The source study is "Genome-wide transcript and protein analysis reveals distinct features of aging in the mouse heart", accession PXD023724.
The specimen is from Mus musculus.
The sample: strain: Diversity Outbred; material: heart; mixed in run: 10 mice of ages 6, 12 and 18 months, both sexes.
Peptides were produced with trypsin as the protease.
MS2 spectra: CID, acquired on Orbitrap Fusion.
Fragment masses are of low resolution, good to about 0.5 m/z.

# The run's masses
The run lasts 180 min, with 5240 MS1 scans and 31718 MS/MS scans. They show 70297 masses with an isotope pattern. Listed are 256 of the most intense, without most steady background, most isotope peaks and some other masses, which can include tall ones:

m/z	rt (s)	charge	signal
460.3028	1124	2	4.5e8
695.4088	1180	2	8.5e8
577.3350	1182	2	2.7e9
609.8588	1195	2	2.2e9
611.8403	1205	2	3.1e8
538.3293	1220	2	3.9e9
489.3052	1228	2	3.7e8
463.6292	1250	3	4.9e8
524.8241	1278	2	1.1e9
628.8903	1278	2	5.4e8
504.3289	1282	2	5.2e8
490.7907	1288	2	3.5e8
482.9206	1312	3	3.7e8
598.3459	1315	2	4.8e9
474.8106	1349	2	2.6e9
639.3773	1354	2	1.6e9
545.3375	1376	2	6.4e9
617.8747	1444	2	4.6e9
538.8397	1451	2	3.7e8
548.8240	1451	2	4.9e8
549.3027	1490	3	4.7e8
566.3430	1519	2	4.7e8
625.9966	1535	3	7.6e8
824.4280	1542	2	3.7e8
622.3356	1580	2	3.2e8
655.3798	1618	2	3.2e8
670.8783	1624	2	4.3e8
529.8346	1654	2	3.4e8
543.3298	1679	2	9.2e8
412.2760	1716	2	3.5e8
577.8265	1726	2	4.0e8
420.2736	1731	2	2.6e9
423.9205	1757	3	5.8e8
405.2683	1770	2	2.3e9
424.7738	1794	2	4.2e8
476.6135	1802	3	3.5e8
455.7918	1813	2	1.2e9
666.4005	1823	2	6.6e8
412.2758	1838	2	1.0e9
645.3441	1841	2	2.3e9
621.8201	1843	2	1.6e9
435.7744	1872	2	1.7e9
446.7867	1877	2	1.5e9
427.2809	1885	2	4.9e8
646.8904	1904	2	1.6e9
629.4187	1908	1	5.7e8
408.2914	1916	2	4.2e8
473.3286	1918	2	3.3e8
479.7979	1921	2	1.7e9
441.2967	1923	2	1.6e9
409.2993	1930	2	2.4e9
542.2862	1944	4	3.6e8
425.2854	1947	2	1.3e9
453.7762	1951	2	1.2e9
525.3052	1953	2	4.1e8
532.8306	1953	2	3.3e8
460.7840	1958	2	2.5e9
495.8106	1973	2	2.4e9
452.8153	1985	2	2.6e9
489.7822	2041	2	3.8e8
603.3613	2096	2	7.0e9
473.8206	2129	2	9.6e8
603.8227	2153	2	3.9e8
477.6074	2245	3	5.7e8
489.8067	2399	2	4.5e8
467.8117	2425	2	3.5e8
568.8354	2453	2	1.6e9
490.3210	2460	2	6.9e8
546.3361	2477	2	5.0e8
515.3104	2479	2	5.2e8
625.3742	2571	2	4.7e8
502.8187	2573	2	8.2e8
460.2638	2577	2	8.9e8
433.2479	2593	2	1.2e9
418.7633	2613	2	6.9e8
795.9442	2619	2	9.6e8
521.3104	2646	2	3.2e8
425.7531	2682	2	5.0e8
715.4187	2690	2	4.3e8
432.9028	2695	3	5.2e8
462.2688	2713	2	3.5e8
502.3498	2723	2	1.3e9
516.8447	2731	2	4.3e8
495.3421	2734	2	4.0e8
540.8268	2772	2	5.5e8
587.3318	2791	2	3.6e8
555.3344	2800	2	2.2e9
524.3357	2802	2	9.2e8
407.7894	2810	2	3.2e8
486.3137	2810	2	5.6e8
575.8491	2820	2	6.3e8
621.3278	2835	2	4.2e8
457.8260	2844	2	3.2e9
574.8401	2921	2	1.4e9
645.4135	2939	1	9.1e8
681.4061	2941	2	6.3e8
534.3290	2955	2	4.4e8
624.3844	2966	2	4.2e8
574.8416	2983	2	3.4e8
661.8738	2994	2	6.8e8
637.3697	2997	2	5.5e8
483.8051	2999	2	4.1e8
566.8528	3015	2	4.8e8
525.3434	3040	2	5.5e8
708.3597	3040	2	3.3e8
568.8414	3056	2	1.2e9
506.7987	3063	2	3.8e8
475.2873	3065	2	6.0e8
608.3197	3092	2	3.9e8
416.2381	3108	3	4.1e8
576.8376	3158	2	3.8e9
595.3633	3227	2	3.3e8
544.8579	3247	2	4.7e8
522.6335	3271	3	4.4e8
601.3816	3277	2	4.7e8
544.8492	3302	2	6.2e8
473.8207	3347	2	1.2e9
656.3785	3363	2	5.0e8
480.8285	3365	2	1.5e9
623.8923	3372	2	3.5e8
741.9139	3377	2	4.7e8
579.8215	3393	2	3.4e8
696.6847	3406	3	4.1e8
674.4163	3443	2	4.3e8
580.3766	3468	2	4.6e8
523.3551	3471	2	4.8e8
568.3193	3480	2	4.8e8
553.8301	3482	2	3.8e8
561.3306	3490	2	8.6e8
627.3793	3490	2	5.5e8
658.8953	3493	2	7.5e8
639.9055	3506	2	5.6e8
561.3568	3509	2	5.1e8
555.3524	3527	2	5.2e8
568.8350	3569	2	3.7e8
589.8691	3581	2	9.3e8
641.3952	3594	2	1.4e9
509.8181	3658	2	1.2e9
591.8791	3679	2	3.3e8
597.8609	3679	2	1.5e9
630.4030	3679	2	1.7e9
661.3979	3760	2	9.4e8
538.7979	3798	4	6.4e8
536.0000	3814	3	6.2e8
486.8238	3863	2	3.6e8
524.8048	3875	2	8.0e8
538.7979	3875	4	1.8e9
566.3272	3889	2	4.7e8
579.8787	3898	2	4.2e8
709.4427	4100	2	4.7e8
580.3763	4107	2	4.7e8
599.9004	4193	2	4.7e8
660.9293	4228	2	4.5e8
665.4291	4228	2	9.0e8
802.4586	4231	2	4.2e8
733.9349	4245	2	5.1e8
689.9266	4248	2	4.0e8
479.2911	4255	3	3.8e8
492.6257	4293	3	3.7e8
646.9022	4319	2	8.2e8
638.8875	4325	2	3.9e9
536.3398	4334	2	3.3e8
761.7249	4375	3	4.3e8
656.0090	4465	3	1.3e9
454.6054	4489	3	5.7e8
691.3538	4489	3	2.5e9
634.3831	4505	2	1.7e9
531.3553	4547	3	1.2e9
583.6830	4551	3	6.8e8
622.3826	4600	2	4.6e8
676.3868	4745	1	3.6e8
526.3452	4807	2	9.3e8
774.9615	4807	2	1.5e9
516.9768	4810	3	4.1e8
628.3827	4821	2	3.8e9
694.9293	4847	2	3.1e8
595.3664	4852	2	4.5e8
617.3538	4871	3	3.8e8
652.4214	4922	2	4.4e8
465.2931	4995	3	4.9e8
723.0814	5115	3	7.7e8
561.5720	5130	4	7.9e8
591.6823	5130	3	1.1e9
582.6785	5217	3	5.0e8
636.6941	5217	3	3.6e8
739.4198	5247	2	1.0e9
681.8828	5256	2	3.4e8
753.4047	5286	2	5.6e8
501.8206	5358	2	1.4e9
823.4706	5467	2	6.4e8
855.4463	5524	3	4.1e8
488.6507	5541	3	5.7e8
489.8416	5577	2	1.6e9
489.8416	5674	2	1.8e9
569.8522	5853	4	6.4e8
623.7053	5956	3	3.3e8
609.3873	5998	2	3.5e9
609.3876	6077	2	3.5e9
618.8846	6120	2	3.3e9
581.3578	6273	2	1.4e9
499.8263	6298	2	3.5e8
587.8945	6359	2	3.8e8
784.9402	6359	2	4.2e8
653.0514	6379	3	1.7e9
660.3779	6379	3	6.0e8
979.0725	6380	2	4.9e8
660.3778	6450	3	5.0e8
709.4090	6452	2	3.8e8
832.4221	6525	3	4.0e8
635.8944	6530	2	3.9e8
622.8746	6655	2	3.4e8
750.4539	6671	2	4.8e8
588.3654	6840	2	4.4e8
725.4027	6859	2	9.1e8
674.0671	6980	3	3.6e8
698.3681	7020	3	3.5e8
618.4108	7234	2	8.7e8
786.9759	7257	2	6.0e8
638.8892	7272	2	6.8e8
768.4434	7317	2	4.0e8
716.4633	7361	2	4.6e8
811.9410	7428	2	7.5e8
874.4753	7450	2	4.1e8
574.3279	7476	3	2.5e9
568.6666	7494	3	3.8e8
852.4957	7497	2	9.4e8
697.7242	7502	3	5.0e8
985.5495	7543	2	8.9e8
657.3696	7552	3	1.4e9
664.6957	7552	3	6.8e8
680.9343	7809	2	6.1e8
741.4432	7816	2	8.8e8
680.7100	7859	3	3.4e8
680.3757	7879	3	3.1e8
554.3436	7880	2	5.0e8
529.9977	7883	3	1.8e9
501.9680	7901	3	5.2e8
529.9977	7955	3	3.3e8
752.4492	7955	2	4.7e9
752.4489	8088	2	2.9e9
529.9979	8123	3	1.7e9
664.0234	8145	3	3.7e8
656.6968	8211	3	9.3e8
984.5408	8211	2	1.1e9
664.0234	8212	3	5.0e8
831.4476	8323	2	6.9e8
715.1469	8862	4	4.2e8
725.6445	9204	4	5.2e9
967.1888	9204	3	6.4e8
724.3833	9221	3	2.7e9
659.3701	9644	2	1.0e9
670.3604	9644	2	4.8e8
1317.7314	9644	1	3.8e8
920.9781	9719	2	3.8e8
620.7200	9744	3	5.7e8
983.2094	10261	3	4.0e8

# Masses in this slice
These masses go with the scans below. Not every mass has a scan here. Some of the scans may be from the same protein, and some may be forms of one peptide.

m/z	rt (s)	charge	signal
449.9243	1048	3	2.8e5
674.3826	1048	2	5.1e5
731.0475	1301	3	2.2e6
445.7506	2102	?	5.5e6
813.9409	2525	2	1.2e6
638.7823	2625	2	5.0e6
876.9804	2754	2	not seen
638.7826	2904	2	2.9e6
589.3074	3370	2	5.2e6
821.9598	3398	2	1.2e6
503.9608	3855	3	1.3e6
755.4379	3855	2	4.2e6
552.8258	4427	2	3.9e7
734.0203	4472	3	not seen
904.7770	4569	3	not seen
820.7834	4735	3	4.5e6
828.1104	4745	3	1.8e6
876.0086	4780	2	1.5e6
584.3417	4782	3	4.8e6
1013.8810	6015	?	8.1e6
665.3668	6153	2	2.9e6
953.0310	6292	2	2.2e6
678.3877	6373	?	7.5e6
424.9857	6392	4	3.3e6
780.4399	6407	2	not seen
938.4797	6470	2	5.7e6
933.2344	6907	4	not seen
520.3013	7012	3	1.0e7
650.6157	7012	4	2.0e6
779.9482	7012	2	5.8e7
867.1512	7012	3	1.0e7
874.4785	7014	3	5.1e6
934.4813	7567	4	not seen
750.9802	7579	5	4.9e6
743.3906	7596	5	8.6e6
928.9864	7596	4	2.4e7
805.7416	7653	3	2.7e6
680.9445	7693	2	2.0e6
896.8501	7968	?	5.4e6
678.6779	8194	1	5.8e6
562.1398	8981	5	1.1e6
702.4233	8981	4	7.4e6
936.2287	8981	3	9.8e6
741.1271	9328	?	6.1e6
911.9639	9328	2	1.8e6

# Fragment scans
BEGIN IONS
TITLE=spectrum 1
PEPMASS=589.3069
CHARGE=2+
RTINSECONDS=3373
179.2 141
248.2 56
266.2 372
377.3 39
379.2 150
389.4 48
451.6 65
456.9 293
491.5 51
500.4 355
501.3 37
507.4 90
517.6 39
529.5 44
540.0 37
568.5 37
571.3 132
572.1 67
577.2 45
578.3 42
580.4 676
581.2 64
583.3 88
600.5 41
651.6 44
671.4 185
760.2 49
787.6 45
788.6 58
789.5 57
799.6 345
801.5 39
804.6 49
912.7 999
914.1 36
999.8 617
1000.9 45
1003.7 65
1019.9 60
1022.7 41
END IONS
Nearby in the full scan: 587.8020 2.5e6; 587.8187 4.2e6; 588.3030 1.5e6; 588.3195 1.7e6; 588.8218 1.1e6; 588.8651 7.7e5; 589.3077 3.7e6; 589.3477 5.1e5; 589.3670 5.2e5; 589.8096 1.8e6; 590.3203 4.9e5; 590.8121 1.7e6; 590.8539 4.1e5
Labelled peaks: 179.2 [y1], 248.2 [y2-H2O], 266.2 [y2], 379.2 [y3], 507.4 [y4], 529.5 [b3], 580.4 [p-H2O++], 600.5 [b4], 671.4 [b5], 799.6 [b6], 912.7 [b7], 999.8 [b8], 1000.9 [b8 M+1]
Candidate: (tmt)-LGEAAQLSC(cam)
Probability correct: 99%
Protein: Titin (Ttn, A2ASS6)

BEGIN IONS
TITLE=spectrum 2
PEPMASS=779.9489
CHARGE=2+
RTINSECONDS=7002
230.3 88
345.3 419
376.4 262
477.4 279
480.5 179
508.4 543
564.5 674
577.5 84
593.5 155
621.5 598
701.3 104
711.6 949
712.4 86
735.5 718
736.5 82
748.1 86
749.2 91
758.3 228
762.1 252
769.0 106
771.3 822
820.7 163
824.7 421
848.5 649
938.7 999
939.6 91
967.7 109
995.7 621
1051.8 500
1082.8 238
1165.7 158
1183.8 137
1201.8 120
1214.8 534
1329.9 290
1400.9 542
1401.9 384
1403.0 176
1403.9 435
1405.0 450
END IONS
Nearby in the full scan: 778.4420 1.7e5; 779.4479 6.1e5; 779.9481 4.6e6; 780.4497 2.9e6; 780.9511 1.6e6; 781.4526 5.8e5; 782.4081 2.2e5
Labelled peaks: 345.3 [b1], 376.4 [y1], 477.4 [y2], 480.5 [a2], 508.4 [b2], 564.5 [y3], 593.5 [a3], 621.5 [b3], 711.6 [y4], 712.4 [y4 M+1], 735.5 [b4], 736.5 [b4 M+1], 771.3 [p-H2O++], 824.7 [y5], 848.5 [b5], 938.7 [y6], 939.6 [y6 M+1], 967.7 [a6], 995.7 [b6], 1051.8 [y7], 1082.8 [b7], 1165.7 [b8-H2O], 1183.8 [b8], 1214.8 [y8]
Candidate: (tmt)-DYINLFSTK(tmt)
Probability correct: 99%
Protein: LIM domain-binding protein 3 (Ldb3, Q9JKS4)

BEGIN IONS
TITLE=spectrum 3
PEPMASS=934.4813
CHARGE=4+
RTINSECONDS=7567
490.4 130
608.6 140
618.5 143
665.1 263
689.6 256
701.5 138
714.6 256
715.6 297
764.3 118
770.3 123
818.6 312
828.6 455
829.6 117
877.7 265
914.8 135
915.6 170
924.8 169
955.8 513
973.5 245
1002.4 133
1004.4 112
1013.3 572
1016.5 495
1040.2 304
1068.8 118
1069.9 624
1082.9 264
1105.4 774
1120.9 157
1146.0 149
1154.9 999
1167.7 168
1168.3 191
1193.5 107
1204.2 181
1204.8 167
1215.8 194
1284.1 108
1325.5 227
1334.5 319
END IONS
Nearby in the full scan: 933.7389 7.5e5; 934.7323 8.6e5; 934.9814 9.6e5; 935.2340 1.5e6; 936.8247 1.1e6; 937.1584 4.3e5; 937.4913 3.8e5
Labelled peaks: no assignments
Candidate: no reliable match

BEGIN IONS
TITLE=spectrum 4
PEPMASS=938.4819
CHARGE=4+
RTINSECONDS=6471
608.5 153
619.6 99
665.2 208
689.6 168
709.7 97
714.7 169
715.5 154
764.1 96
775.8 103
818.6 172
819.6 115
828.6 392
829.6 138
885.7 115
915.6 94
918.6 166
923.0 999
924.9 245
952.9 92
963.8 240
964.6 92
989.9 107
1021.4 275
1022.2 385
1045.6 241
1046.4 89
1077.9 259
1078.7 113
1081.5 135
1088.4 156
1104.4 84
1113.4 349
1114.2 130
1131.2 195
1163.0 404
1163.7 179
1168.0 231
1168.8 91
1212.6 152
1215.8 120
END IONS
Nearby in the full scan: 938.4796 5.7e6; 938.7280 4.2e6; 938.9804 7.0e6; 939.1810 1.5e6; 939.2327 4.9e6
Labelled peaks: 689.6 [y4], 709.7 [y10++], 775.8 [y19+++], 818.6 [y5], 819.6 [y5 M+1], 828.6 [b6], 829.6 [b6 M+1], 915.6 [b7], 924.9 [b16++], 952.9 [y15++], 1021.4 [y16++], 1077.9 [y17++], 1113.4 [y18++], 1163.0 [y19++], 1168.0 [b21++], 1212.6 [y20++], 1215.8 [b10]
Candidate: (tmt)-AAQSQLSQGDLVVAIDGVNTDTM(ox)THLEAQNK(tmt) + a sodium ion in place of a proton (+21.982 Da) (site open)
Probability correct: 40%
Protein: LIM domain-binding protein 3 (Ldb3, Q9JKS4), if the peptide is right

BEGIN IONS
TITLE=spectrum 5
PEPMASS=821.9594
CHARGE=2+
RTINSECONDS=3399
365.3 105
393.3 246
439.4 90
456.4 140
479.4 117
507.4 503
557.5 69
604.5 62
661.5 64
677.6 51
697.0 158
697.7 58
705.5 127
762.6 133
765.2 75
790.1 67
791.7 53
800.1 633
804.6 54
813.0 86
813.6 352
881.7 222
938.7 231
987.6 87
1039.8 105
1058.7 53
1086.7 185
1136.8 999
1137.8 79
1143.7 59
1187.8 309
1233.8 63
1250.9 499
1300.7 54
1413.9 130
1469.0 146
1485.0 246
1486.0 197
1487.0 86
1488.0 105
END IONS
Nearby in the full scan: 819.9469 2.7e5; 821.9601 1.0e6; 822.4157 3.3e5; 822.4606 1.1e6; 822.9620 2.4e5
Labelled peaks: 365.3 [a1], 393.3 [b1], 439.4 [y4-NH3], 456.4 [y4], 479.4 [a2], 507.4 [b2], 557.5 [y5], 604.5 [b3], 677.6 [a4], 705.5 [b4], 762.6 [b5], 813.0 [p-H2O++], 881.7 [y8], 938.7 [y9], 987.6 [b7], 1039.8 [y10], 1058.7 [a8], 1086.7 [b8], 1136.8 [y11], 1137.8 [y11 M+1], 1187.8 [b9], 1233.8 [y12-NH3], 1250.9 [y12], 1469.0 [b12]
Candidate: (tmt)-YNPTGPQVTPLAR
Probability correct: 99%
Protein: LIM domain-binding protein 3 (Ldb3, Q9JKS4)

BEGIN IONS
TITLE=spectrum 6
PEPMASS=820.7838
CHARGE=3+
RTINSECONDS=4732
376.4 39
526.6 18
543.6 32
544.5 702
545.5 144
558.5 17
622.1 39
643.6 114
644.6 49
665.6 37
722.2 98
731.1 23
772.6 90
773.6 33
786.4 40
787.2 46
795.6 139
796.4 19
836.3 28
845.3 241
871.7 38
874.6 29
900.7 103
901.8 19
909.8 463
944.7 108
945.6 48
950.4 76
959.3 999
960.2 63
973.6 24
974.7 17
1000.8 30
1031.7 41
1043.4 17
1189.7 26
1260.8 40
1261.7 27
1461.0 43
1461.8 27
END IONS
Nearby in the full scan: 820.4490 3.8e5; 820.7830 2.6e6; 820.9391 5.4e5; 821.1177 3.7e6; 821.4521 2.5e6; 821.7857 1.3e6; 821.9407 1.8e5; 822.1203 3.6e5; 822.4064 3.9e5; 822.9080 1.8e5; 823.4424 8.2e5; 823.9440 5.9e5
Labelled peaks: 376.4 [y1], 526.6 [y3-H2O], 544.5 [y3], 545.5 [y3 M+1], 622.1 [b12-H2O++], 643.6 [y4], 665.6 [b13-H2O++], 722.2 [b14-H2O++], 731.1 [b14++], 772.6 [y5], 773.6 [y5 M+1], 795.6 [b15++], 836.3 [b16-H2O++], 845.3 [b16++], 871.7 [y6], 900.7 [b17-H2O++ or y17-NH3++], 909.8 [b17++], 944.7 [b8], 945.6 [b8 M+1], 959.3 [b18++], 1000.8 [y7], 1031.7 [b9], 1189.7 [b11], 1260.8 [b12], 1261.7 [b12 M+1], 1461.0 [b14], 1461.8 [b14 M+1]
Candidate: (tmt)-ATNQGGSVSGTASLEVEVPAK(tmt)
Probability correct: 99%
Protein: Titin (Ttn, A2ASS6)

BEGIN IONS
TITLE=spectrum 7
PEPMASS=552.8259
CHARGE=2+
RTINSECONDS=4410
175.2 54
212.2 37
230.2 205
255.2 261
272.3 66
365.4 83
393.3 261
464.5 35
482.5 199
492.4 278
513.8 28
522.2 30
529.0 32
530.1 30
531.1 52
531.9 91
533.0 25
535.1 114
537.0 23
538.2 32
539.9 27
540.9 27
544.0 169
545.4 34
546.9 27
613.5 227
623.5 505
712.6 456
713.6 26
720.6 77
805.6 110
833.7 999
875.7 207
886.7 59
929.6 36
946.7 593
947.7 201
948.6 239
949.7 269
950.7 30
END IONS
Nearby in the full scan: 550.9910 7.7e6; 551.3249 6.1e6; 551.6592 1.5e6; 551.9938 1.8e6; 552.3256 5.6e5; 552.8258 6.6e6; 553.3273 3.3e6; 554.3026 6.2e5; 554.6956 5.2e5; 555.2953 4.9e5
Labelled peaks: 175.2 [y1], 255.2 [y2-NH3], 272.3 [y2], 365.4 [a1], 393.3 [b1], 464.5 [a2], 482.5 [y4], 492.4 [b2], 544.0 [p-H2O++], 613.5 [y5], 623.5 [b3], 712.6 [y6], 713.6 [y6 M+1], 720.6 [b4], 805.6 [a5], 833.7 [b5]
Candidate: (tmt)-YVMPLPR
Probability correct: 99%
Protein: Titin (Ttn, A2ASS6)

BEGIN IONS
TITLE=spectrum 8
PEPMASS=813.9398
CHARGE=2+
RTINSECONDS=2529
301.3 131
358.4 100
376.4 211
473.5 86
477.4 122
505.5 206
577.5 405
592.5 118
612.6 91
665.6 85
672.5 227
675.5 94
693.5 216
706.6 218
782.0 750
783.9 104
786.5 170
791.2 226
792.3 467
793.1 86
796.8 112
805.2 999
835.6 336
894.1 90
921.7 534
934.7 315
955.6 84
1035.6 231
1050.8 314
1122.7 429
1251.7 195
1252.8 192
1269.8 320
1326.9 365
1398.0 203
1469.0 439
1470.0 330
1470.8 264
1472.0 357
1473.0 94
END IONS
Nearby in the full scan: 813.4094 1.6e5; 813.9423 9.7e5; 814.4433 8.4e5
Labelled peaks: 301.3 [b1], 358.4 [b2], 376.4 [y1], 473.5 [y2-NH3], 477.4 [a3], 505.5 [b3], 577.5 [y3], 592.5 [b4], 665.6 [a5], 675.5 [b5-H2O], 693.5 [b5], 706.6 [y4], 805.2 [p-H2O++], 835.6 [y5], 921.7 [b7], 934.7 [y6], 1035.6 [y7], 1050.8 [b8], 1122.7 [y8], 1251.7 [b10], 1269.8 [y9], 1326.9 [y10]
Candidate: (tmt)-AGFSTVEESNK(tmt)
Probability correct: 99%
Protein: Methylmalonyl-CoA mutase, mitochondrial (Mmut, P16332)

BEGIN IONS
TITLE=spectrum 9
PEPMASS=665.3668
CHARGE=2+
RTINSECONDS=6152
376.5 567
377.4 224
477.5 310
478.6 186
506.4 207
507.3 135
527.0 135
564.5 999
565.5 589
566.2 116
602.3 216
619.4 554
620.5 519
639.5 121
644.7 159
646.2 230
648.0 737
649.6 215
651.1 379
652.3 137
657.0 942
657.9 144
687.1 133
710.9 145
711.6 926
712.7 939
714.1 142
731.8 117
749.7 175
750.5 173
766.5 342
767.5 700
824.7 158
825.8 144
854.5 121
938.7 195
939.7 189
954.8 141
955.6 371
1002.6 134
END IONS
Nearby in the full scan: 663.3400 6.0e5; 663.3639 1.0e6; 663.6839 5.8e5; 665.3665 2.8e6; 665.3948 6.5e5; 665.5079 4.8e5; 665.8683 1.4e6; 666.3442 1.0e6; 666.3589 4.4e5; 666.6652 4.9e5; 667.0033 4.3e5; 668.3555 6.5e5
Compared with scan 2, this peptide measures about 229.16 Da lighter. Recurring here: scan 2's y1, y2, y3, y4, y5 and y6. Moved by the same mass: scan 2's b4 to 506.4, b5 to 619.4, b6 to 766.5.
Labelled peaks: 376.5 [y1], 477.5 [y2], 506.4 [b4], 564.5 [y3], 619.4 [b5], 711.6 [y4], 766.5 [b6], 824.7 [y5], 938.7 [y6]
Candidate: DYINLFSTK(tmt)
Probability correct: 99%
Protein: LIM domain-binding protein 3 (Ldb3, Q9JKS4)

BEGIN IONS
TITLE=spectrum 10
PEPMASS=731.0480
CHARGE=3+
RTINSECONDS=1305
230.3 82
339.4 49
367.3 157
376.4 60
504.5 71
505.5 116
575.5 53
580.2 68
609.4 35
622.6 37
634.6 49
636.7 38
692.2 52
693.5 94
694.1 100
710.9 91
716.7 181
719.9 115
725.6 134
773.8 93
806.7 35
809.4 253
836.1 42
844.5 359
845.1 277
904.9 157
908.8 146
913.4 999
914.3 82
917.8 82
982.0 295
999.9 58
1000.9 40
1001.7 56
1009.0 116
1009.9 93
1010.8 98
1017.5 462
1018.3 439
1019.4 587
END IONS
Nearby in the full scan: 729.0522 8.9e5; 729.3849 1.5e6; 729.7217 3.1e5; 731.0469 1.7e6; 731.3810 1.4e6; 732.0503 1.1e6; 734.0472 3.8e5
Labelled peaks: no assignments
Candidate: unassigned

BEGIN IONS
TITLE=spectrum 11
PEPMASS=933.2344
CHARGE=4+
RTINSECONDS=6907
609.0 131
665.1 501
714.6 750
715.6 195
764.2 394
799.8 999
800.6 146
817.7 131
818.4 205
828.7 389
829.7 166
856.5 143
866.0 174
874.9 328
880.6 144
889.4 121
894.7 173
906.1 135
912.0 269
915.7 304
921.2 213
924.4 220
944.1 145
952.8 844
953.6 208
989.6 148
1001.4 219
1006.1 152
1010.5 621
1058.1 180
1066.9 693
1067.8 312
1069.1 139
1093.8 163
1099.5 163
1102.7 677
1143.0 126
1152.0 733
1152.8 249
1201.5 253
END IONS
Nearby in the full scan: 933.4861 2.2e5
Labelled peaks: 817.7 [y12++], 818.4 [y5], 828.7 [b6], 829.7 [b6 M+1], 915.7 [b7], 1006.1 [y26+++], 1010.5 [y16++], 1102.7 [y18++], 1152.0 [y19++]
Candidate: (tmt)-AAQSQLSQGDLVVAIDGVN(deam)TDTM(ox)THLEAQNK(tmt)
Probability correct: 75%
Protein: LIM domain-binding protein 3 (Ldb3, Q9JKS4), if the peptide is right

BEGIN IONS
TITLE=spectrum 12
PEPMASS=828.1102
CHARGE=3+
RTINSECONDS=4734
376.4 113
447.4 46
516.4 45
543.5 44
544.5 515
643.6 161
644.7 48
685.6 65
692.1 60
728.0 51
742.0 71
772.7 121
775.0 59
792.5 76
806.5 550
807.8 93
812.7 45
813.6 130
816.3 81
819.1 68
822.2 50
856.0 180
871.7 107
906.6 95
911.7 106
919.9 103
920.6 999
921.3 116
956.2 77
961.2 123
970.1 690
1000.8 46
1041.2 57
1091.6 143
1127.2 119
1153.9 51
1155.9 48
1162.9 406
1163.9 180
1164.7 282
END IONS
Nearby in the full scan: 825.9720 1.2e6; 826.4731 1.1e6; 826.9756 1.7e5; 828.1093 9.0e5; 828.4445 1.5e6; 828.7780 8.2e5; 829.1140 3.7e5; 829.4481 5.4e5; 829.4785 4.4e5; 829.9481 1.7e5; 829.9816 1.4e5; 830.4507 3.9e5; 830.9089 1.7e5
Relative to scan 6, this peptide measures about 21.98 Da heavier. The peaks in common include that scan's y1, y3, y4, y5 and y6. Shifted by that mass, divided by the ion's charge: scan 6's b15++ to 806.5, b16++ to 856.0, b18++ to 970.1.
Labelled peaks: 376.4 [y1], 447.4 [y2], 516.4 [b3], 544.5 [y3], 643.6 [y4], 644.7 [y4 M+1], 772.7 [y5], 806.5 [b15++], 822.2 [p-H2O+++], 856.0 [b16++], 871.7 [y6], 961.2 [b18-H2O++], 970.1 [b18++], 1041.2 [y19++], 1091.6 [y20++]
Candidate: (tmt)-ATNQGGSVSGTASLEVEVPAK(tmt) with a sodium ion in place of a proton (+21.982 Da); the site is not settled
Probability correct: 90%
Protein: Titin (Ttn, A2ASS6)

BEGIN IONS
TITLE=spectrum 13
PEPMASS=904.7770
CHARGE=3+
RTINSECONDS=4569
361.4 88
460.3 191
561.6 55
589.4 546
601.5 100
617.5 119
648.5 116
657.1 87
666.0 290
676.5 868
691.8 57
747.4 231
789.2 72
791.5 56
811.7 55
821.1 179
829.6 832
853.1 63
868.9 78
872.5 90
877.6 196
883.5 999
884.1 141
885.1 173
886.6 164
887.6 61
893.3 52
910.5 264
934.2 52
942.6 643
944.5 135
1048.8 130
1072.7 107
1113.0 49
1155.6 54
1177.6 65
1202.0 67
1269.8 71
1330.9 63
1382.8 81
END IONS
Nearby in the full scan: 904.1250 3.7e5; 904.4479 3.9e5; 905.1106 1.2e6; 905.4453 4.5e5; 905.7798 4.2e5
Labelled peaks: 601.5 [b9++ or y10-H2O++], 617.5 [y5], 657.1 [b10-H2O++], 666.0 [b10++], 691.8 [y11++], 747.4 [b11++ or y12-H2O++], 811.7 [b5], 821.1 [b12++], 829.6 [y7], 885.1 [b13++], 944.5 [y8], 1048.8 [b16++], 1072.7 [y9], 1177.6 [b18++], 1202.0 [b9], 1269.8 [b20++], 1330.9 [b10], 1382.8 [y11]
Candidate: (tmt)-RILAQMTGTEYM(ox)QDPDEEALR
Probability correct: 99%
Protein: LIM domain-binding protein 3 (Ldb3, Q9JKS4)

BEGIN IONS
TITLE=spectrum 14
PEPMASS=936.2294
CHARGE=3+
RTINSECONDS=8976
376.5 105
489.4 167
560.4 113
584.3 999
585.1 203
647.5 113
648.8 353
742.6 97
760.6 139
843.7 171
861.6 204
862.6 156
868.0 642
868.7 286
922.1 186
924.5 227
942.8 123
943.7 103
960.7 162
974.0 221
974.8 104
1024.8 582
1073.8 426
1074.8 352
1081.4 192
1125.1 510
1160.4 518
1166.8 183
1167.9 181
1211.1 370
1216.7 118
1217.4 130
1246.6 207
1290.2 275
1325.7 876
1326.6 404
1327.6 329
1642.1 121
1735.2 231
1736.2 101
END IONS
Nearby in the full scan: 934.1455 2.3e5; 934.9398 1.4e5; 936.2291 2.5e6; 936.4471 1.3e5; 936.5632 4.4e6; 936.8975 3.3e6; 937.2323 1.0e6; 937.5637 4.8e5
Labelled peaks: 376.5 [y1], 489.4 [y2 or b3], 560.4 [b4], 584.3 [y8++], 647.5 [b5], 648.8 [y9++], 742.6 [b6-H2O], 760.6 [b6], 843.7 [b7-H2O], 861.6 [b7], 868.0 [y13++], 924.5 [y14++], 942.8 [b8-H2O], 960.7 [b8], 974.0 [y15++], 1073.8 [b9], 1074.8 [b9 M+1], 1166.8 [y8]
Candidate: (tmt)-SATASLTVLPLVEEPPREVVLK(tmt)
Probability correct: 90%
Protein: Titin (Ttn, A2ASS6)

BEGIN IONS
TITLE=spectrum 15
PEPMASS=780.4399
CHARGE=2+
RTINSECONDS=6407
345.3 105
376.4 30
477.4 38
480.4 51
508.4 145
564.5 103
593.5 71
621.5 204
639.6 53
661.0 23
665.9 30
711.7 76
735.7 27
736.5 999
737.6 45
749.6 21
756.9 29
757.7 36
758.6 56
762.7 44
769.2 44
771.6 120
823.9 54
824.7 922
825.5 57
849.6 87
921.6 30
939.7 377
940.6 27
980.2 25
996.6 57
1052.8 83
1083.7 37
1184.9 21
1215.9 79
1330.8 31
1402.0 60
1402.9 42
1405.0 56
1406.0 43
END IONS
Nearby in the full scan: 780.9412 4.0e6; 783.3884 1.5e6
Relative to scan 2, this peptide measures about 0.98 Da heavier. Shared peaks include that scan's b1, b2, b3, y1, y2, y3, y4 and y5.
Labelled peaks: 345.3 [b1], 376.4 [y1], 477.4 [y2], 480.4 [a2], 508.4 [b2], 564.5 [y3], 593.5 [a3], 621.5 [b3], 711.7 [y4], 736.5 [b4], 737.6 [b4 M+1], 771.6 [p-H2O++], 824.7 [y5], 825.5 [y5 M+1], 849.6 [b5], 921.6 [y6-H2O], 939.7 [y6], 940.6 [y6 M+1], 996.6 [b6], 1052.8 [y7], 1083.7 [b7], 1184.9 [b8], 1215.9 [y8]
Candidate: (tmt)-DYIN(deam)LFSTK(tmt)
Probability correct: 99%
Protein: LIM domain-binding protein 3 (Ldb3, Q9JKS4)

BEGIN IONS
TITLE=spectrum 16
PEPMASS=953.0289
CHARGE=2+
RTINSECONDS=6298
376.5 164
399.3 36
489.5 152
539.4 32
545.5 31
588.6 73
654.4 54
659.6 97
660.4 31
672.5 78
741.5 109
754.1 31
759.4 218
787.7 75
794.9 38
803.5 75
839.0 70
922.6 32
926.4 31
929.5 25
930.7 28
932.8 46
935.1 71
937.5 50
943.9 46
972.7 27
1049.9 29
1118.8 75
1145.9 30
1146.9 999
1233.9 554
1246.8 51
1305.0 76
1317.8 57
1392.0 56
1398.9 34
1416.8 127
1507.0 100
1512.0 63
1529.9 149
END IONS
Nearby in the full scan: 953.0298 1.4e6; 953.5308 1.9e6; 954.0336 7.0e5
Labelled peaks: 376.5 [y1], 399.3 [b4], 489.5 [y2], 588.6 [y3], 654.4 [b7-H2O], 659.6 [y4], 660.4 [y4 M+1], 672.5 [b7], 741.5 [b8-H2O], 754.1 [y12++], 759.4 [b8], 787.7 [y5], 932.8 [y6-H2O], 937.5 [b10-H2O], 1049.9 [y7], 1118.8 [b11], 1146.9 [y8], 1233.9 [y9], 1246.8 [b12], 1305.0 [y10], 1317.8 [b13], 1392.0 [y11], 1398.9 [b14-H2O], 1416.8 [b14], 1507.0 [y12], 1512.0 [b15-H2O], 1529.9 [b15]
Candidate: DLAVDSASPVYQAVIK(tmt)
Probability correct: 99%
Protein: LIM domain-binding protein 3 (Ldb3, Q9JKS4)

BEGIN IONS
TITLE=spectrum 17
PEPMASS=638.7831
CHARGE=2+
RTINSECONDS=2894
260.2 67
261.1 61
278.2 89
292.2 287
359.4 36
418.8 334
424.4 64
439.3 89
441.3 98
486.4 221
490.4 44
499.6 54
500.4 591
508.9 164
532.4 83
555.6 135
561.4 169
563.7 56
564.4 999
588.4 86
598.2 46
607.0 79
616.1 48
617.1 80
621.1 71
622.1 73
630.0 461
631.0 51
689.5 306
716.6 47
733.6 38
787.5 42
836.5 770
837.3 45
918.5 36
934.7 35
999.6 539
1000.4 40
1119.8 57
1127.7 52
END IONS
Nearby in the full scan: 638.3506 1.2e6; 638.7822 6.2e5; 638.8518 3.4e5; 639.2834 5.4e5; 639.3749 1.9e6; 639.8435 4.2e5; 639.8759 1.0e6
Labelled peaks: 260.2 [y2-H2O], 278.2 [y2], 359.4 [b1], 424.4 [y3-NH3], 441.3 [y3], 490.4 [b2], 561.4 [b3], 588.4 [y4], 630.0 [p-H2O++], 689.5 [b4], 787.5 [y6], 836.5 [b5], 837.3 [b5 M+1], 918.5 [y7], 999.6 [b6], 1127.7 [b7]
Candidate: (tmt)-EMAQM(ox)YQM
Probability correct: 99%
Protein: LIM domain-binding protein 3 (Ldb3, Q9JKS4)

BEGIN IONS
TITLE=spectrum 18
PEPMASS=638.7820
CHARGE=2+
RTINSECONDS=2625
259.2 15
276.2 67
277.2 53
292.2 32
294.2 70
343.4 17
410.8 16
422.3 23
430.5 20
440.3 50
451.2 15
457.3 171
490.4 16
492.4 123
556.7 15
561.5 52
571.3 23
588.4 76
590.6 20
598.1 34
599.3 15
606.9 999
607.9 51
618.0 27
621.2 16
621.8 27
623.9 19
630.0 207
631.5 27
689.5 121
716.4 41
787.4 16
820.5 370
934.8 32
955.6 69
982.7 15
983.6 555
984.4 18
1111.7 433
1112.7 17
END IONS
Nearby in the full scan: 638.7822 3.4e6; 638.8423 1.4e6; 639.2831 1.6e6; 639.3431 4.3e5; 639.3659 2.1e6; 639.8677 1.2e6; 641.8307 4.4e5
Same precursor as scan 17, but 4 min earlier. A modification may sit on another residue here, which would move the fragments between the two sites. Recurring here: that scan's b2, b3, b4 and y4.
Labelled peaks: 276.2 [y2-H2O], 294.2 [y2], 440.3 [y3-NH3], 457.3 [y3], 490.4 [b2], 561.5 [b3], 571.3 [y4-NH3], 588.4 [y4], 630.0 [p-H2O++], 689.5 [b4], 716.4 [y5], 820.5 [b5], 955.6 [a6], 983.6 [b6], 984.4 [b6 M+1], 1111.7 [b7], 1112.7 [b7 M+1]
Candidate: (tmt)-EMAQMYQM(ox)
Probability correct: 99%
Protein: LIM domain-binding protein 3 (Ldb3, Q9JKS4)

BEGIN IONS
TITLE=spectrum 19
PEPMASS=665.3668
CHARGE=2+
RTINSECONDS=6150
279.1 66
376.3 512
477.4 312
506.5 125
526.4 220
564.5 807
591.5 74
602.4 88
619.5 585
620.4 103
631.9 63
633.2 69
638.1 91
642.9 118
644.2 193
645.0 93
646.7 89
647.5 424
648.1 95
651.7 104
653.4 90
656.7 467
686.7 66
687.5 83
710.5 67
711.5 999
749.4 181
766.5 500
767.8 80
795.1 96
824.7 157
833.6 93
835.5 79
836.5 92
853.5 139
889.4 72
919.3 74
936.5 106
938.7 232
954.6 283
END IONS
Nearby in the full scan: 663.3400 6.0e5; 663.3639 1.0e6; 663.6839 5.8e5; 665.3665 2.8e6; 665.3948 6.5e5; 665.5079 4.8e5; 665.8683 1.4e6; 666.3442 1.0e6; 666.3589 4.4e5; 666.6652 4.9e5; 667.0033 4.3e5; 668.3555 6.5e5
Same precursor as scan 9 and at about the same time. The peaks in common include that scan's b5, b6, y1, y2, y3, y4, y5 and y6.
Labelled peaks: 279.1 [b2], 376.3 [y1], 477.4 [y2], 506.5 [b4], 526.4 [y7++], 564.5 [y3], 591.5 [a5], 602.4 [b5-NH3], 619.5 [b5], 620.4 [b5 M+1], 656.7 [p-H2O++], 711.5 [y4], 749.4 [b6-NH3], 766.5 [b6], 824.7 [y5], 835.5 [b7-H2O], 836.5 [b7-NH3], 853.5 [b7], 936.5 [b8-H2O], 938.7 [y6], 954.6 [b8]
Candidate: DYINLFSTK(tmt)
Probability correct: 99%
Protein: LIM domain-binding protein 3 (Ldb3, Q9JKS4)

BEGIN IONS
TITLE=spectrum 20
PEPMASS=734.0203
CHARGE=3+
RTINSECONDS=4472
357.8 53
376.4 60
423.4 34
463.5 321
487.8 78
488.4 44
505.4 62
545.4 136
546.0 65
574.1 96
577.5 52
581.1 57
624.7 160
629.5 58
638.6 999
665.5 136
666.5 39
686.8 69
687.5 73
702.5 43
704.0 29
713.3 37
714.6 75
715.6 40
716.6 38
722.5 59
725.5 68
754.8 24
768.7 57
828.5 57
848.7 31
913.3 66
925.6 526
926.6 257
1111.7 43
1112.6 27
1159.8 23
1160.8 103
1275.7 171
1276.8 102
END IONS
Labelled peaks: 357.8 [b4++], 376.4 [y1], 423.4 [b5++], 463.5 [y5++], 487.8 [b6++], 505.4 [y2], 545.4 [b7++], 574.1 [b8++], 577.5 [b3], 629.5 [b9-H2O++], 638.6 [b9++], 665.5 [y3], 666.5 [y3 M+1], 714.6 [b4], 715.6 [b4 M+1], 768.7 [b11++], 828.5 [y4], 925.6 [y5], 926.6 [y5 M+1], 1111.7 [y7], 1112.6 [y7 M+1], 1275.7 [b9], 1276.8 [b9 M+1]
Candidate: (tmt)-SLFHMEDGEPYC(cam)EK(tmt)
Probability correct: 99%
Protein: LIM domain-binding protein 3 (Ldb3, Q9JKS4)

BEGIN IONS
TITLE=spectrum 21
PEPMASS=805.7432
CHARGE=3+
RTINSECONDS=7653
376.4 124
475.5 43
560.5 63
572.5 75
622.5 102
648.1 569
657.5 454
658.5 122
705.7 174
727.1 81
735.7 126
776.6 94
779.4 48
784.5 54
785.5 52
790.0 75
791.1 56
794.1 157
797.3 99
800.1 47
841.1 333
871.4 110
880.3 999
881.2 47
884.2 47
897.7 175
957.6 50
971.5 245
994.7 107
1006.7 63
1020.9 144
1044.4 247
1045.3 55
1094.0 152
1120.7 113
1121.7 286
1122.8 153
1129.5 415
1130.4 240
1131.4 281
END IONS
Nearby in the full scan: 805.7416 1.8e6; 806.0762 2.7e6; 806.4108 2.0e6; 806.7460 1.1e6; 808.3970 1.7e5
Labelled peaks: 376.4 [y1], 475.5 [y2], 622.5 [y3], 648.1 [y9++], 657.5 [b4], 658.5 [b4 M+1], 705.7 [y10++], 735.7 [y4], 800.1 [p-H2O+++], 841.1 [b13++], 880.3 [y13++], 897.7 [b14++], 957.6 [y6], 994.7 [y15++], 1006.7 [b7], 1020.9 [b16++], 1044.4 [y16++], 1120.7 [y7], 1121.7 [b8], 1122.8 [b8 M+1]
Candidate: (tmt)-VVNDYGEDSSYAELFVK(tmt) and a sodium ion in place of a proton (+21.982 Da), position not fixed by the fragments
Probability correct: 90%
Protein: Titin (Ttn, A2ASS6)

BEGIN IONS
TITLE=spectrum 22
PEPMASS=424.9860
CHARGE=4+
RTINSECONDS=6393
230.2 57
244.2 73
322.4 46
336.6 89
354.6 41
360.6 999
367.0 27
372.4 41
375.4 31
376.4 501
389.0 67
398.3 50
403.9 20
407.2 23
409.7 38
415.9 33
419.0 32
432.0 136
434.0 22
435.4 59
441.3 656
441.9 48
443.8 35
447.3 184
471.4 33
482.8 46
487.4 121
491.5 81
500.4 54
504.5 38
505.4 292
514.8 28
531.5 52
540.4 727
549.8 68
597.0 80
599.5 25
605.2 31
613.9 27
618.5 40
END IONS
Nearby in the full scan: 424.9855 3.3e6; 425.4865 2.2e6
Labelled peaks: 372.4 [b2], 376.4 [y1], 471.4 [b3], 487.4 [y2-H2O], 491.5 [y6-H2O++], 505.4 [y2], 540.4 [b8++], 597.0 [b9++], 599.5 [b4], 618.5 [y3]
Candidate: (tmt)-AAVQVLDDIEK(tmt) plus a calcium ion in place of two protons (+37.947 Da), site not determined
Probability correct: 90%
Protein: Methylmalonyl-CoA mutase, mitochondrial (Mmut, P16332)

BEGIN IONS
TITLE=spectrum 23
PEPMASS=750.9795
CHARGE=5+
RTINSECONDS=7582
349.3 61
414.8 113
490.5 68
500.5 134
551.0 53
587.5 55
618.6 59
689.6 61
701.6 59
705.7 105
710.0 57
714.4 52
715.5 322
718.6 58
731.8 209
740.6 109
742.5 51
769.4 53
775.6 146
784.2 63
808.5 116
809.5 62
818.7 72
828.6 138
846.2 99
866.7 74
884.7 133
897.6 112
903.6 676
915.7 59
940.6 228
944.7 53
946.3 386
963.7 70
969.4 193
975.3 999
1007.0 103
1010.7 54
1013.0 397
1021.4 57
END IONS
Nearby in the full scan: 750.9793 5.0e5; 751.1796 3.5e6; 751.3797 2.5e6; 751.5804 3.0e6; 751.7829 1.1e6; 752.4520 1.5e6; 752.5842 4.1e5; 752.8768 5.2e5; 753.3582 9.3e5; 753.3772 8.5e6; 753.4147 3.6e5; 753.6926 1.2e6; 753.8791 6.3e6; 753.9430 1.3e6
Labelled peaks: 414.8 [b6++], 490.5 [y2], 500.5 [b3], 587.5 [b4], 618.6 [y3], 689.6 [y4], 701.6 [y10++], 715.5 [b5], 775.6 [y19+++], 808.5 [y20+++], 818.7 [y5], 828.6 [b6], 846.2 [y21+++], 866.7 [y13++], 884.7 [y22+++], 897.6 [b7-H2O or y23-H2O+++], 903.6 [y23+++], 915.7 [b7], 944.7 [y15++], 946.3 [y24+++], 975.3 [y25+++], 1010.7 [b18++], 1013.0 [y26+++], 1021.4 [y16++]
Candidate: (tmt)-AAQSQLSQGDLVVAIDGVNTDTMTHLEAQNK(tmt) with a calcium ion in place of two protons (+37.947 Da) (unlocalised)
Probability correct: 90%
Protein: LIM domain-binding protein 3 (Ldb3, Q9JKS4)

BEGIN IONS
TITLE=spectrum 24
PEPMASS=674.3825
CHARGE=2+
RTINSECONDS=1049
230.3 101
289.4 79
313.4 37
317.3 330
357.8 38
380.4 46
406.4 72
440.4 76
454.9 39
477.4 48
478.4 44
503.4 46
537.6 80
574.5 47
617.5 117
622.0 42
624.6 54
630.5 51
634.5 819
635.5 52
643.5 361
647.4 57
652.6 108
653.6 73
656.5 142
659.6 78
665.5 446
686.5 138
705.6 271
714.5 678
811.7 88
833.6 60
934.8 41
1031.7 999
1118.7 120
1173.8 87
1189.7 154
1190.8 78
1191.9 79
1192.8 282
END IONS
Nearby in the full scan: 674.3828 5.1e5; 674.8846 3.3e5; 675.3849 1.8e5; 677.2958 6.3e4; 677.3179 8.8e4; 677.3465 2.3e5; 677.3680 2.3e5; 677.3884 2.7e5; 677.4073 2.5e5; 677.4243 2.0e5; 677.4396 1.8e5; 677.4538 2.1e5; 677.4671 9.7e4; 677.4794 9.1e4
Labelled peaks: 289.4 [a1], 317.3 [b1], 440.4 [y4], 537.6 [y5], 617.5 [y6-NH3], 634.5 [y6], 635.5 [y6 M+1], 643.5 [b4], 665.5 [p-H2O++], 686.5 [a5], 705.6 [y7], 714.5 [b5], 811.7 [b6], 833.6 [y8], 934.8 [y9], 1031.7 [y10], 1173.8 [b10]
Candidate: (tmt)-SPTQAPPPPAR
Probability correct: 99%
Protein: Sorbin and SH3 domain containing 2 (Sorbs2, D3Z0N2)

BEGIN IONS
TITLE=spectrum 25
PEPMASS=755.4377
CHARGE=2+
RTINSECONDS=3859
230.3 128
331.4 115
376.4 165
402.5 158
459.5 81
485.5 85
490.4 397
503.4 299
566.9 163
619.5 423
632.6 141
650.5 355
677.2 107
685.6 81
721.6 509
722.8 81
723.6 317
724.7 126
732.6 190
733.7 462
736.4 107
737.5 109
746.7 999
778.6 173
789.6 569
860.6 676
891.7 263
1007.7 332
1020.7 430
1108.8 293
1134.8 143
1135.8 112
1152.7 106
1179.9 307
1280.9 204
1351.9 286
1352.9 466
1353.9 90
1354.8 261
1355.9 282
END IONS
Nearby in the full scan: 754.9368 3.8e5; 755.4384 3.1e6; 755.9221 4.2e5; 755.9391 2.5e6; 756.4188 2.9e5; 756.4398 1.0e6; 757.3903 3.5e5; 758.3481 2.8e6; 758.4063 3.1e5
Labelled peaks: 331.4 [b1], 376.4 [y1], 402.5 [b2], 485.5 [b3-H2O], 490.4 [y2], 503.4 [b3], 619.5 [y3], 632.6 [b4-H2O], 650.5 [b4], 721.6 [b5], 722.8 [b5 M+1], 732.6 [y4], 746.7 [p-H2O++], 778.6 [b6], 789.6 [y5], 860.6 [y6], 891.7 [b7], 1007.7 [y7], 1020.7 [b8], 1108.8 [y8], 1134.8 [b9], 1135.8 [b9 M+1], 1179.9 [y9]
Candidate: (tmt)-TATFAGIENK(tmt)
Probability correct: 99%
Protein: Electrogenic aspartate/glutamate antiporter SLC25A12, mitochondrial (Slc25a12, Q8BH59)

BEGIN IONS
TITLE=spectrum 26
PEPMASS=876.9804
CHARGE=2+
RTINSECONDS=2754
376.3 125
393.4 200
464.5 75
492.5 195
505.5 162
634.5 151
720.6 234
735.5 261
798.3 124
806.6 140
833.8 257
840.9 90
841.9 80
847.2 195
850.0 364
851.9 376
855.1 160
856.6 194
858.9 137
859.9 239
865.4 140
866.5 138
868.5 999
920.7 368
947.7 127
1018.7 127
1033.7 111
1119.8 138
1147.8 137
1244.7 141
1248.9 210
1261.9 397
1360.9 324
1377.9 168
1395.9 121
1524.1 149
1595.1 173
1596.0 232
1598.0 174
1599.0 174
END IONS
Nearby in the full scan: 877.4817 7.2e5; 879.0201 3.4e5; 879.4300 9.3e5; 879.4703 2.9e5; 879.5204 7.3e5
Labelled peaks: 376.3 [y1], 393.4 [b1], 464.5 [a2], 492.5 [b2], 505.5 [y2], 634.5 [y3], 720.6 [b4], 735.5 [y4], 806.6 [y5], 833.8 [b5], 920.7 [y6], 947.7 [b6], 1018.7 [b7], 1033.7 [y7], 1119.8 [b8], 1147.8 [y8], 1244.7 [y9-NH3], 1248.9 [b9], 1261.9 [y9], 1360.9 [y10], 1377.9 [b10]
Candidate: (tmt)-YVNNLNATEEK(tmt)
Probability correct: 99%
Protein: Superoxide dismutase [Mn], mitochondrial (Sod2, P09671)

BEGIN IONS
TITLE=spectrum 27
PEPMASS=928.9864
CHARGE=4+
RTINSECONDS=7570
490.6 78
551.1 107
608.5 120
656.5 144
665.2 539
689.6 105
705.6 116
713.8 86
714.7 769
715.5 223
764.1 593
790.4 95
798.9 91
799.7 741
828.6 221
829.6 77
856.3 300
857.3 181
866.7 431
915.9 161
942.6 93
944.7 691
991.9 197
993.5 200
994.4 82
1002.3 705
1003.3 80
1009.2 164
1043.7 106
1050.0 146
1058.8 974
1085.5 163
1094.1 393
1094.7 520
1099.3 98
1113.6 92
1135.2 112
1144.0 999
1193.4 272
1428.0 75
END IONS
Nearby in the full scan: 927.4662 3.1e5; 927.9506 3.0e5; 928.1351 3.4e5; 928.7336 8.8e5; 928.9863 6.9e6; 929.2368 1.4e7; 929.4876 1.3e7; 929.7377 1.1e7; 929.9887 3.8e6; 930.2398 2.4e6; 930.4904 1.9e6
Relative to scan 23, this peptide measures about 37.94 Da lighter. The peaks in common include that scan's b6, y2, y4, y13++ and y15++. Moved by the same mass, divided by the ion's charge: scan 23's b18++ to 991.9, y16++ to 1002.3.
Labelled peaks: 490.6 [y2], 551.1 [b9++], 608.5 [b10++], 665.2 [b11++], 689.6 [y4], 714.7 [b12++], 764.1 [b13++], 799.7 [b14++], 828.6 [b6], 829.6 [b6 M+1], 856.3 [b15++], 866.7 [y13++], 944.7 [y15++], 991.9 [b18++], 1002.3 [y16++], 1043.7 [b8], 1058.8 [y17++], 1094.1 [y18++], 1099.3 [b20++], 1144.0 [y19++], 1193.4 [y20++], 1428.0 [b12]
Candidate: (tmt)-AAQSQLSQGDLVVAIDGVNTDTMTHLEAQNK(tmt)
Probability correct: 90%
Protein: LIM domain-binding protein 3 (Ldb3, Q9JKS4)

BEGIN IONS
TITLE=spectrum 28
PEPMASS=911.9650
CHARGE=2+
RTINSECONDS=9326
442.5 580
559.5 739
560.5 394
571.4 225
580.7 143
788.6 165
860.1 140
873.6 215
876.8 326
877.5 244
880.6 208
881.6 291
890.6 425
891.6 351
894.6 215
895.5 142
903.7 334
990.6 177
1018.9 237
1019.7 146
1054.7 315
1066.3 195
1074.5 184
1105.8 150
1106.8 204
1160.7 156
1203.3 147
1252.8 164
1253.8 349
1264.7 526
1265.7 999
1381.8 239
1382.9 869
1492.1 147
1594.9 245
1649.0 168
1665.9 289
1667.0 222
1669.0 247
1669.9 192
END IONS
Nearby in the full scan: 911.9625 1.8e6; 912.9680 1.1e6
Labelled peaks: 442.5 [b2], 559.5 [y5], 571.4 [b3], 1018.9 [y9], 1019.7 [y9 M+1], 1105.8 [y10], 1252.8 [y11], 1264.7 [b9], 1381.8 [y12], 1649.0 [b13]
Candidate: (tmt)-PDEFSALC(cam)DLLGTR
Probability correct: 99%
Protein: Protein transport protein Sec31A (Sec31a, Q3UPL0)

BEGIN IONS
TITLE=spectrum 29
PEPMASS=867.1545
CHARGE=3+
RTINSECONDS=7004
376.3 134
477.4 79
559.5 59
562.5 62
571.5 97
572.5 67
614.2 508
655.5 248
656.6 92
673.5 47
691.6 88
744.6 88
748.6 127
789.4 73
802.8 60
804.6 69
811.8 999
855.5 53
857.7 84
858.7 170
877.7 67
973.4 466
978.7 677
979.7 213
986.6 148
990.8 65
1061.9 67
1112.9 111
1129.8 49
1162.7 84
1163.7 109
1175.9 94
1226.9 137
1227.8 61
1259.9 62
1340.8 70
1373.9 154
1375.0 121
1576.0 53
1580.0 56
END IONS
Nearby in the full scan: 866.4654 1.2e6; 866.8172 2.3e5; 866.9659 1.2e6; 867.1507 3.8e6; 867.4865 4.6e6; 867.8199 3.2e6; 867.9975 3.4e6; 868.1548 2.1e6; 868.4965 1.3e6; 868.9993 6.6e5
Labelled peaks: 376.3 [y1], 477.4 [y2], 559.5 [y3-NH3], 614.2 [y9++], 655.5 [b4], 656.6 [b4 M+1], 673.5 [y4-H2O], 691.6 [y4], 804.6 [y5], 811.8 [y13++], 973.4 [y16++], 978.7 [b7], 979.7 [b7 M+1], 1112.9 [b19++], 1129.8 [y8], 1226.9 [y9], 1227.8 [y9 M+1], 1259.9 [b10], 1340.8 [y10], 1373.9 [b11], 1375.0 [b11 M+1]
Candidate: (tmt)-TPLNPPEPPSNPPEVLDVTK(tmt)
Probability correct: 90%
Protein: Titin (Ttn, A2ASS6)

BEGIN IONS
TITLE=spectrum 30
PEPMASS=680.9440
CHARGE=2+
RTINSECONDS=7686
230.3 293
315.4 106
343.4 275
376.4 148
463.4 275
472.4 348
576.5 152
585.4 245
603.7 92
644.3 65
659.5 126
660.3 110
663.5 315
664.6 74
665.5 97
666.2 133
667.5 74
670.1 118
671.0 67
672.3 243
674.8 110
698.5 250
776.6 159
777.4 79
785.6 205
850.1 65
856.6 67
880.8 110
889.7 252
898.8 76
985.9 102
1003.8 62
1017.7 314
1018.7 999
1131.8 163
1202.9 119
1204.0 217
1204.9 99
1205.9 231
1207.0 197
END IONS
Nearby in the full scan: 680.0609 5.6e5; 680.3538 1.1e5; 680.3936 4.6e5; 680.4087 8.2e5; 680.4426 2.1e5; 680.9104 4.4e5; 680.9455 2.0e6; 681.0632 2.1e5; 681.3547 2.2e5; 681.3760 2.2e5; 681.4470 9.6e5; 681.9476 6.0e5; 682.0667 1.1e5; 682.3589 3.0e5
Labelled peaks: 315.4 [a1], 343.4 [b1], 376.4 [y1], 463.4 [y2], 472.4 [b2], 576.5 [y3], 585.4 [b3], 663.5 [y4], 664.6 [y4 M+1], 672.3 [p-H2O++], 698.5 [b4], 776.6 [y5], 785.6 [b5], 889.7 [y6], 898.8 [b6], 1018.7 [y7]
Candidate: (tmt)-LEILSISK(tmt)
Probability correct: 99%
Protein: Titin (Ttn, A2ASS6)

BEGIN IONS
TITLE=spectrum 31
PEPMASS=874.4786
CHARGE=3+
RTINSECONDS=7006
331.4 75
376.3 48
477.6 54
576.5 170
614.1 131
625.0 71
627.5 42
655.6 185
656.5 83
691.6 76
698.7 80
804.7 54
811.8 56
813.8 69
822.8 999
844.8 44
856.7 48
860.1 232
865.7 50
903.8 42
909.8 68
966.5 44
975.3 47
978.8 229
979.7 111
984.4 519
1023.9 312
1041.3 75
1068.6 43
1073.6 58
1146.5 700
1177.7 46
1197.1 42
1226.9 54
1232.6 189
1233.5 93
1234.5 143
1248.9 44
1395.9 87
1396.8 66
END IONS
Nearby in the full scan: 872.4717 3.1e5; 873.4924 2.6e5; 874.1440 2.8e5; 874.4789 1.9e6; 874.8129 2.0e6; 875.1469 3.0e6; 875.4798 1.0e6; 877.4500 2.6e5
Relative to scan 29, the neutral mass is about 21.97 Da heavier. The peaks in common include scan 29's b4, y1, y2, y4, y5, y9, y9++ and y13++. Shifted by that mass, divided by the ion's charge: that scan's b11 to 1395.9, y16++ to 984.4.
Labelled peaks: 331.4 [b1], 376.3 [y1], 477.6 [y2], 576.5 [y3], 614.1 [y9++], 627.5 [a4], 655.6 [b4], 656.5 [b4 M+1], 691.6 [y4], 698.7 [b11++], 804.7 [y5], 811.8 [y13++], 860.1 [b14++], 903.8 [y6], 909.8 [b15++], 975.3 [y16-H2O++], 984.4 [y16++], 1023.9 [b17++], 1041.3 [y17++], 1146.5 [y19++], 1177.7 [b9-NH3], 1226.9 [y9], 1395.9 [b11], 1396.8 [b11 M+1]
Candidate: (tmt)-TPLNPPEPPSNPPEVLDVTK(tmt) + a sodium ion in place of a proton (+21.982 Da) (site open)
Probability correct: 90%
Protein: Titin (Ttn, A2ASS6)

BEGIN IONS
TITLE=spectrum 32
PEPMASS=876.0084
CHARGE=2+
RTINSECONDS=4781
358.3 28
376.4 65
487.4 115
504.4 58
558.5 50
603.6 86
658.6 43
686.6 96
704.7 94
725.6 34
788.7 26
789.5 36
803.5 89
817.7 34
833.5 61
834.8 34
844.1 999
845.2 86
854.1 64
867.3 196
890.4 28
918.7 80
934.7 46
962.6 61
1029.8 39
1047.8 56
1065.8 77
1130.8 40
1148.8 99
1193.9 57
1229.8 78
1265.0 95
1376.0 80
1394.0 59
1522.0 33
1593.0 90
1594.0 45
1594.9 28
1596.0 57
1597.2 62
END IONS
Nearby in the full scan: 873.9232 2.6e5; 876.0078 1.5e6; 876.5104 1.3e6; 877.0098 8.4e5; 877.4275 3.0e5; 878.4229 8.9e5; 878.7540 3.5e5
Labelled peaks: 358.3 [b1], 376.4 [y1], 487.4 [b2], 504.4 [y2], 558.5 [b3], 603.6 [y3], 658.6 [a4], 686.6 [y4-H2O or b4], 704.7 [y4], 817.7 [y5], 833.5 [b5], 867.3 [p-H2O++], 918.7 [y6], 934.7 [b6], 1029.8 [b7-H2O], 1065.8 [y7], 1130.8 [b8-H2O], 1148.8 [b8], 1193.9 [y8], 1229.8 [b9-H2O], 1265.0 [y9], 1376.0 [b10], 1394.0 [y10]
Candidate: (tmt)-QEAQFTLTVQK(tmt)
Probability correct: 99%
Protein: Titin (Ttn, A2ASS6)

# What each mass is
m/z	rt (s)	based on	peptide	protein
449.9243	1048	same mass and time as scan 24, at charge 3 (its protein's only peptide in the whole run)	(tmt)-SPTQAPPPPAR	Sorbs2 (rests on one peptide)
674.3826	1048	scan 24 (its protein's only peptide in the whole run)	(tmt)-SPTQAPPPPAR	Sorbs2 (rests on one peptide)
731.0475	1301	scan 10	not assigned	-
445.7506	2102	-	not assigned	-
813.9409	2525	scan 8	(tmt)-AGFSTVEESNK(tmt)	Mmut
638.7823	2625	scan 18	(tmt)-EMAQMYQM(ox)	Ldb3
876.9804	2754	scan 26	(tmt)-YVNNLNATEEK(tmt)	Sod2
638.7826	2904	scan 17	(tmt)-EMAQM(ox)YQM	Ldb3
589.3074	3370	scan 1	(tmt)-LGEAAQLSC(cam)	Ttn
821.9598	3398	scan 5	(tmt)-YNPTGPQVTPLAR	Ldb3
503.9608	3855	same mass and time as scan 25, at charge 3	(tmt)-TATFAGIENK(tmt)	Slc25a12
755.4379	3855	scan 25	(tmt)-TATFAGIENK(tmt)	Slc25a12
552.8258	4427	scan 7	(tmt)-YVMPLPR	Ttn
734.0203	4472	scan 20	(tmt)-SLFHMEDGEPYC(cam)EK(tmt)	Ldb3
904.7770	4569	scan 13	(tmt)-RILAQMTGTEYM(ox)QDPDEEALR	Ldb3
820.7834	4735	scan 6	(tmt)-ATNQGGSVSGTASLEVEVPAK(tmt)	Ttn
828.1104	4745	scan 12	(tmt)-ATNQGGSVSGTASLEVEVPAK(tmt) with a sodium ion in place of a proton (+21.982 Da); the site is not settled	Ttn
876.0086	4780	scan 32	(tmt)-QEAQFTLTVQK(tmt)	Ttn
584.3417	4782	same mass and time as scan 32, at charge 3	(tmt)-QEAQFTLTVQK(tmt)	Ttn
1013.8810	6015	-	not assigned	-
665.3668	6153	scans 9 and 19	DYINLFSTK(tmt)	Ldb3
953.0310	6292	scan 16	DLAVDSASPVYQAVIK(tmt)	Ldb3
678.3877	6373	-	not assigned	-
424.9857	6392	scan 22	(tmt)-AAVQVLDDIEK(tmt) with a calcium ion in place of two protons (+37.947 Da) (unlocalised)	Mmut
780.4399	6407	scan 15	(tmt)-DYIN(deam)LFSTK(tmt)	Ldb3
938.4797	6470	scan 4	(tmt)-AAQSQLSQGDLVVAIDGVNTDTM(ox)THLEAQNK(tmt) with a sodium ion in place of a proton (+21.982 Da) (unlocalised) (only a guess)	Ldb3, if the peptide is right
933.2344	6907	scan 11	(tmt)-AAQSQLSQGDLVVAIDGVN(deam)TDTM(ox)THLEAQNK(tmt) (uncertain)	Ldb3, if the peptide is right
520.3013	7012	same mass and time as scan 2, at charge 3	(tmt)-DYINLFSTK(tmt)	Ldb3
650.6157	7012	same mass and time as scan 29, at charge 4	(tmt)-TPLNPPEPPSNPPEVLDVTK(tmt)	Ttn
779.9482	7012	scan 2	(tmt)-DYINLFSTK(tmt)	Ldb3
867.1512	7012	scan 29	(tmt)-TPLNPPEPPSNPPEVLDVTK(tmt)	Ttn
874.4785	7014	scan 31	(tmt)-TPLNPPEPPSNPPEVLDVTK(tmt) and a sodium ion in place of a proton (+21.982 Da), position not fixed by the fragments	Ttn
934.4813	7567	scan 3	not assigned	-
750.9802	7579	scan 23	(tmt)-AAQSQLSQGDLVVAIDGVNTDTMTHLEAQNK(tmt) with a calcium ion in place of two protons (+37.947 Da); the site is not settled	Ldb3
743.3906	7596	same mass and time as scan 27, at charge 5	(tmt)-AAQSQLSQGDLVVAIDGVNTDTMTHLEAQNK(tmt)	Ldb3
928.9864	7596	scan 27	(tmt)-AAQSQLSQGDLVVAIDGVNTDTMTHLEAQNK(tmt)	Ldb3
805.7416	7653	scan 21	(tmt)-VVNDYGEDSSYAELFVK(tmt) with a sodium ion in place of a proton (+21.982 Da) (unlocalised)	Ttn
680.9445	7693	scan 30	(tmt)-LEILSISK(tmt)	Ttn
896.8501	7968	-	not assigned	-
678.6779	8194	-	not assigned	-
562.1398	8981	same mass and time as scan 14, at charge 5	(tmt)-SATASLTVLPLVEEPPREVVLK(tmt)	Ttn
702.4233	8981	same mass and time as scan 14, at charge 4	(tmt)-SATASLTVLPLVEEPPREVVLK(tmt)	Ttn
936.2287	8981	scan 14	(tmt)-SATASLTVLPLVEEPPREVVLK(tmt)	Ttn
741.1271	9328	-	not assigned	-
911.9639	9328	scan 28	(tmt)-PDEFSALC(cam)DLLGTR	Sec31a

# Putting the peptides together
- Scans 1, 6, 7, 12, 14, 21, 29, 30, 31 and 32: 8 peptides of Titin (Ttn, A2ASS6). These scans cover residues 32113-32132, 32226-32233, 32335-32343, 32793-32813, 33432-33448, 33824-33830, 34431-34441 and 35005-35026 of its 35213 residues.
- Scans 2, 5, 9, 13, 15, 16, 17, 18, 19, 20, 23 and 27: 7 peptides of LIM domain-binding protein 3 (Ldb3, Q9JKS4). These scans cover residues 38-68, 206-213, 233-248, 273-293, 517-529 and 642-664 of its 723 residues. Scans 4 and 11 may belong here too.
- Scans 8 and 22: 2 peptides of Methylmalonyl-CoA mutase, mitochondrial (Mmut, P16332). These scans cover residues 109-119 and 729-739 of its 748 residues.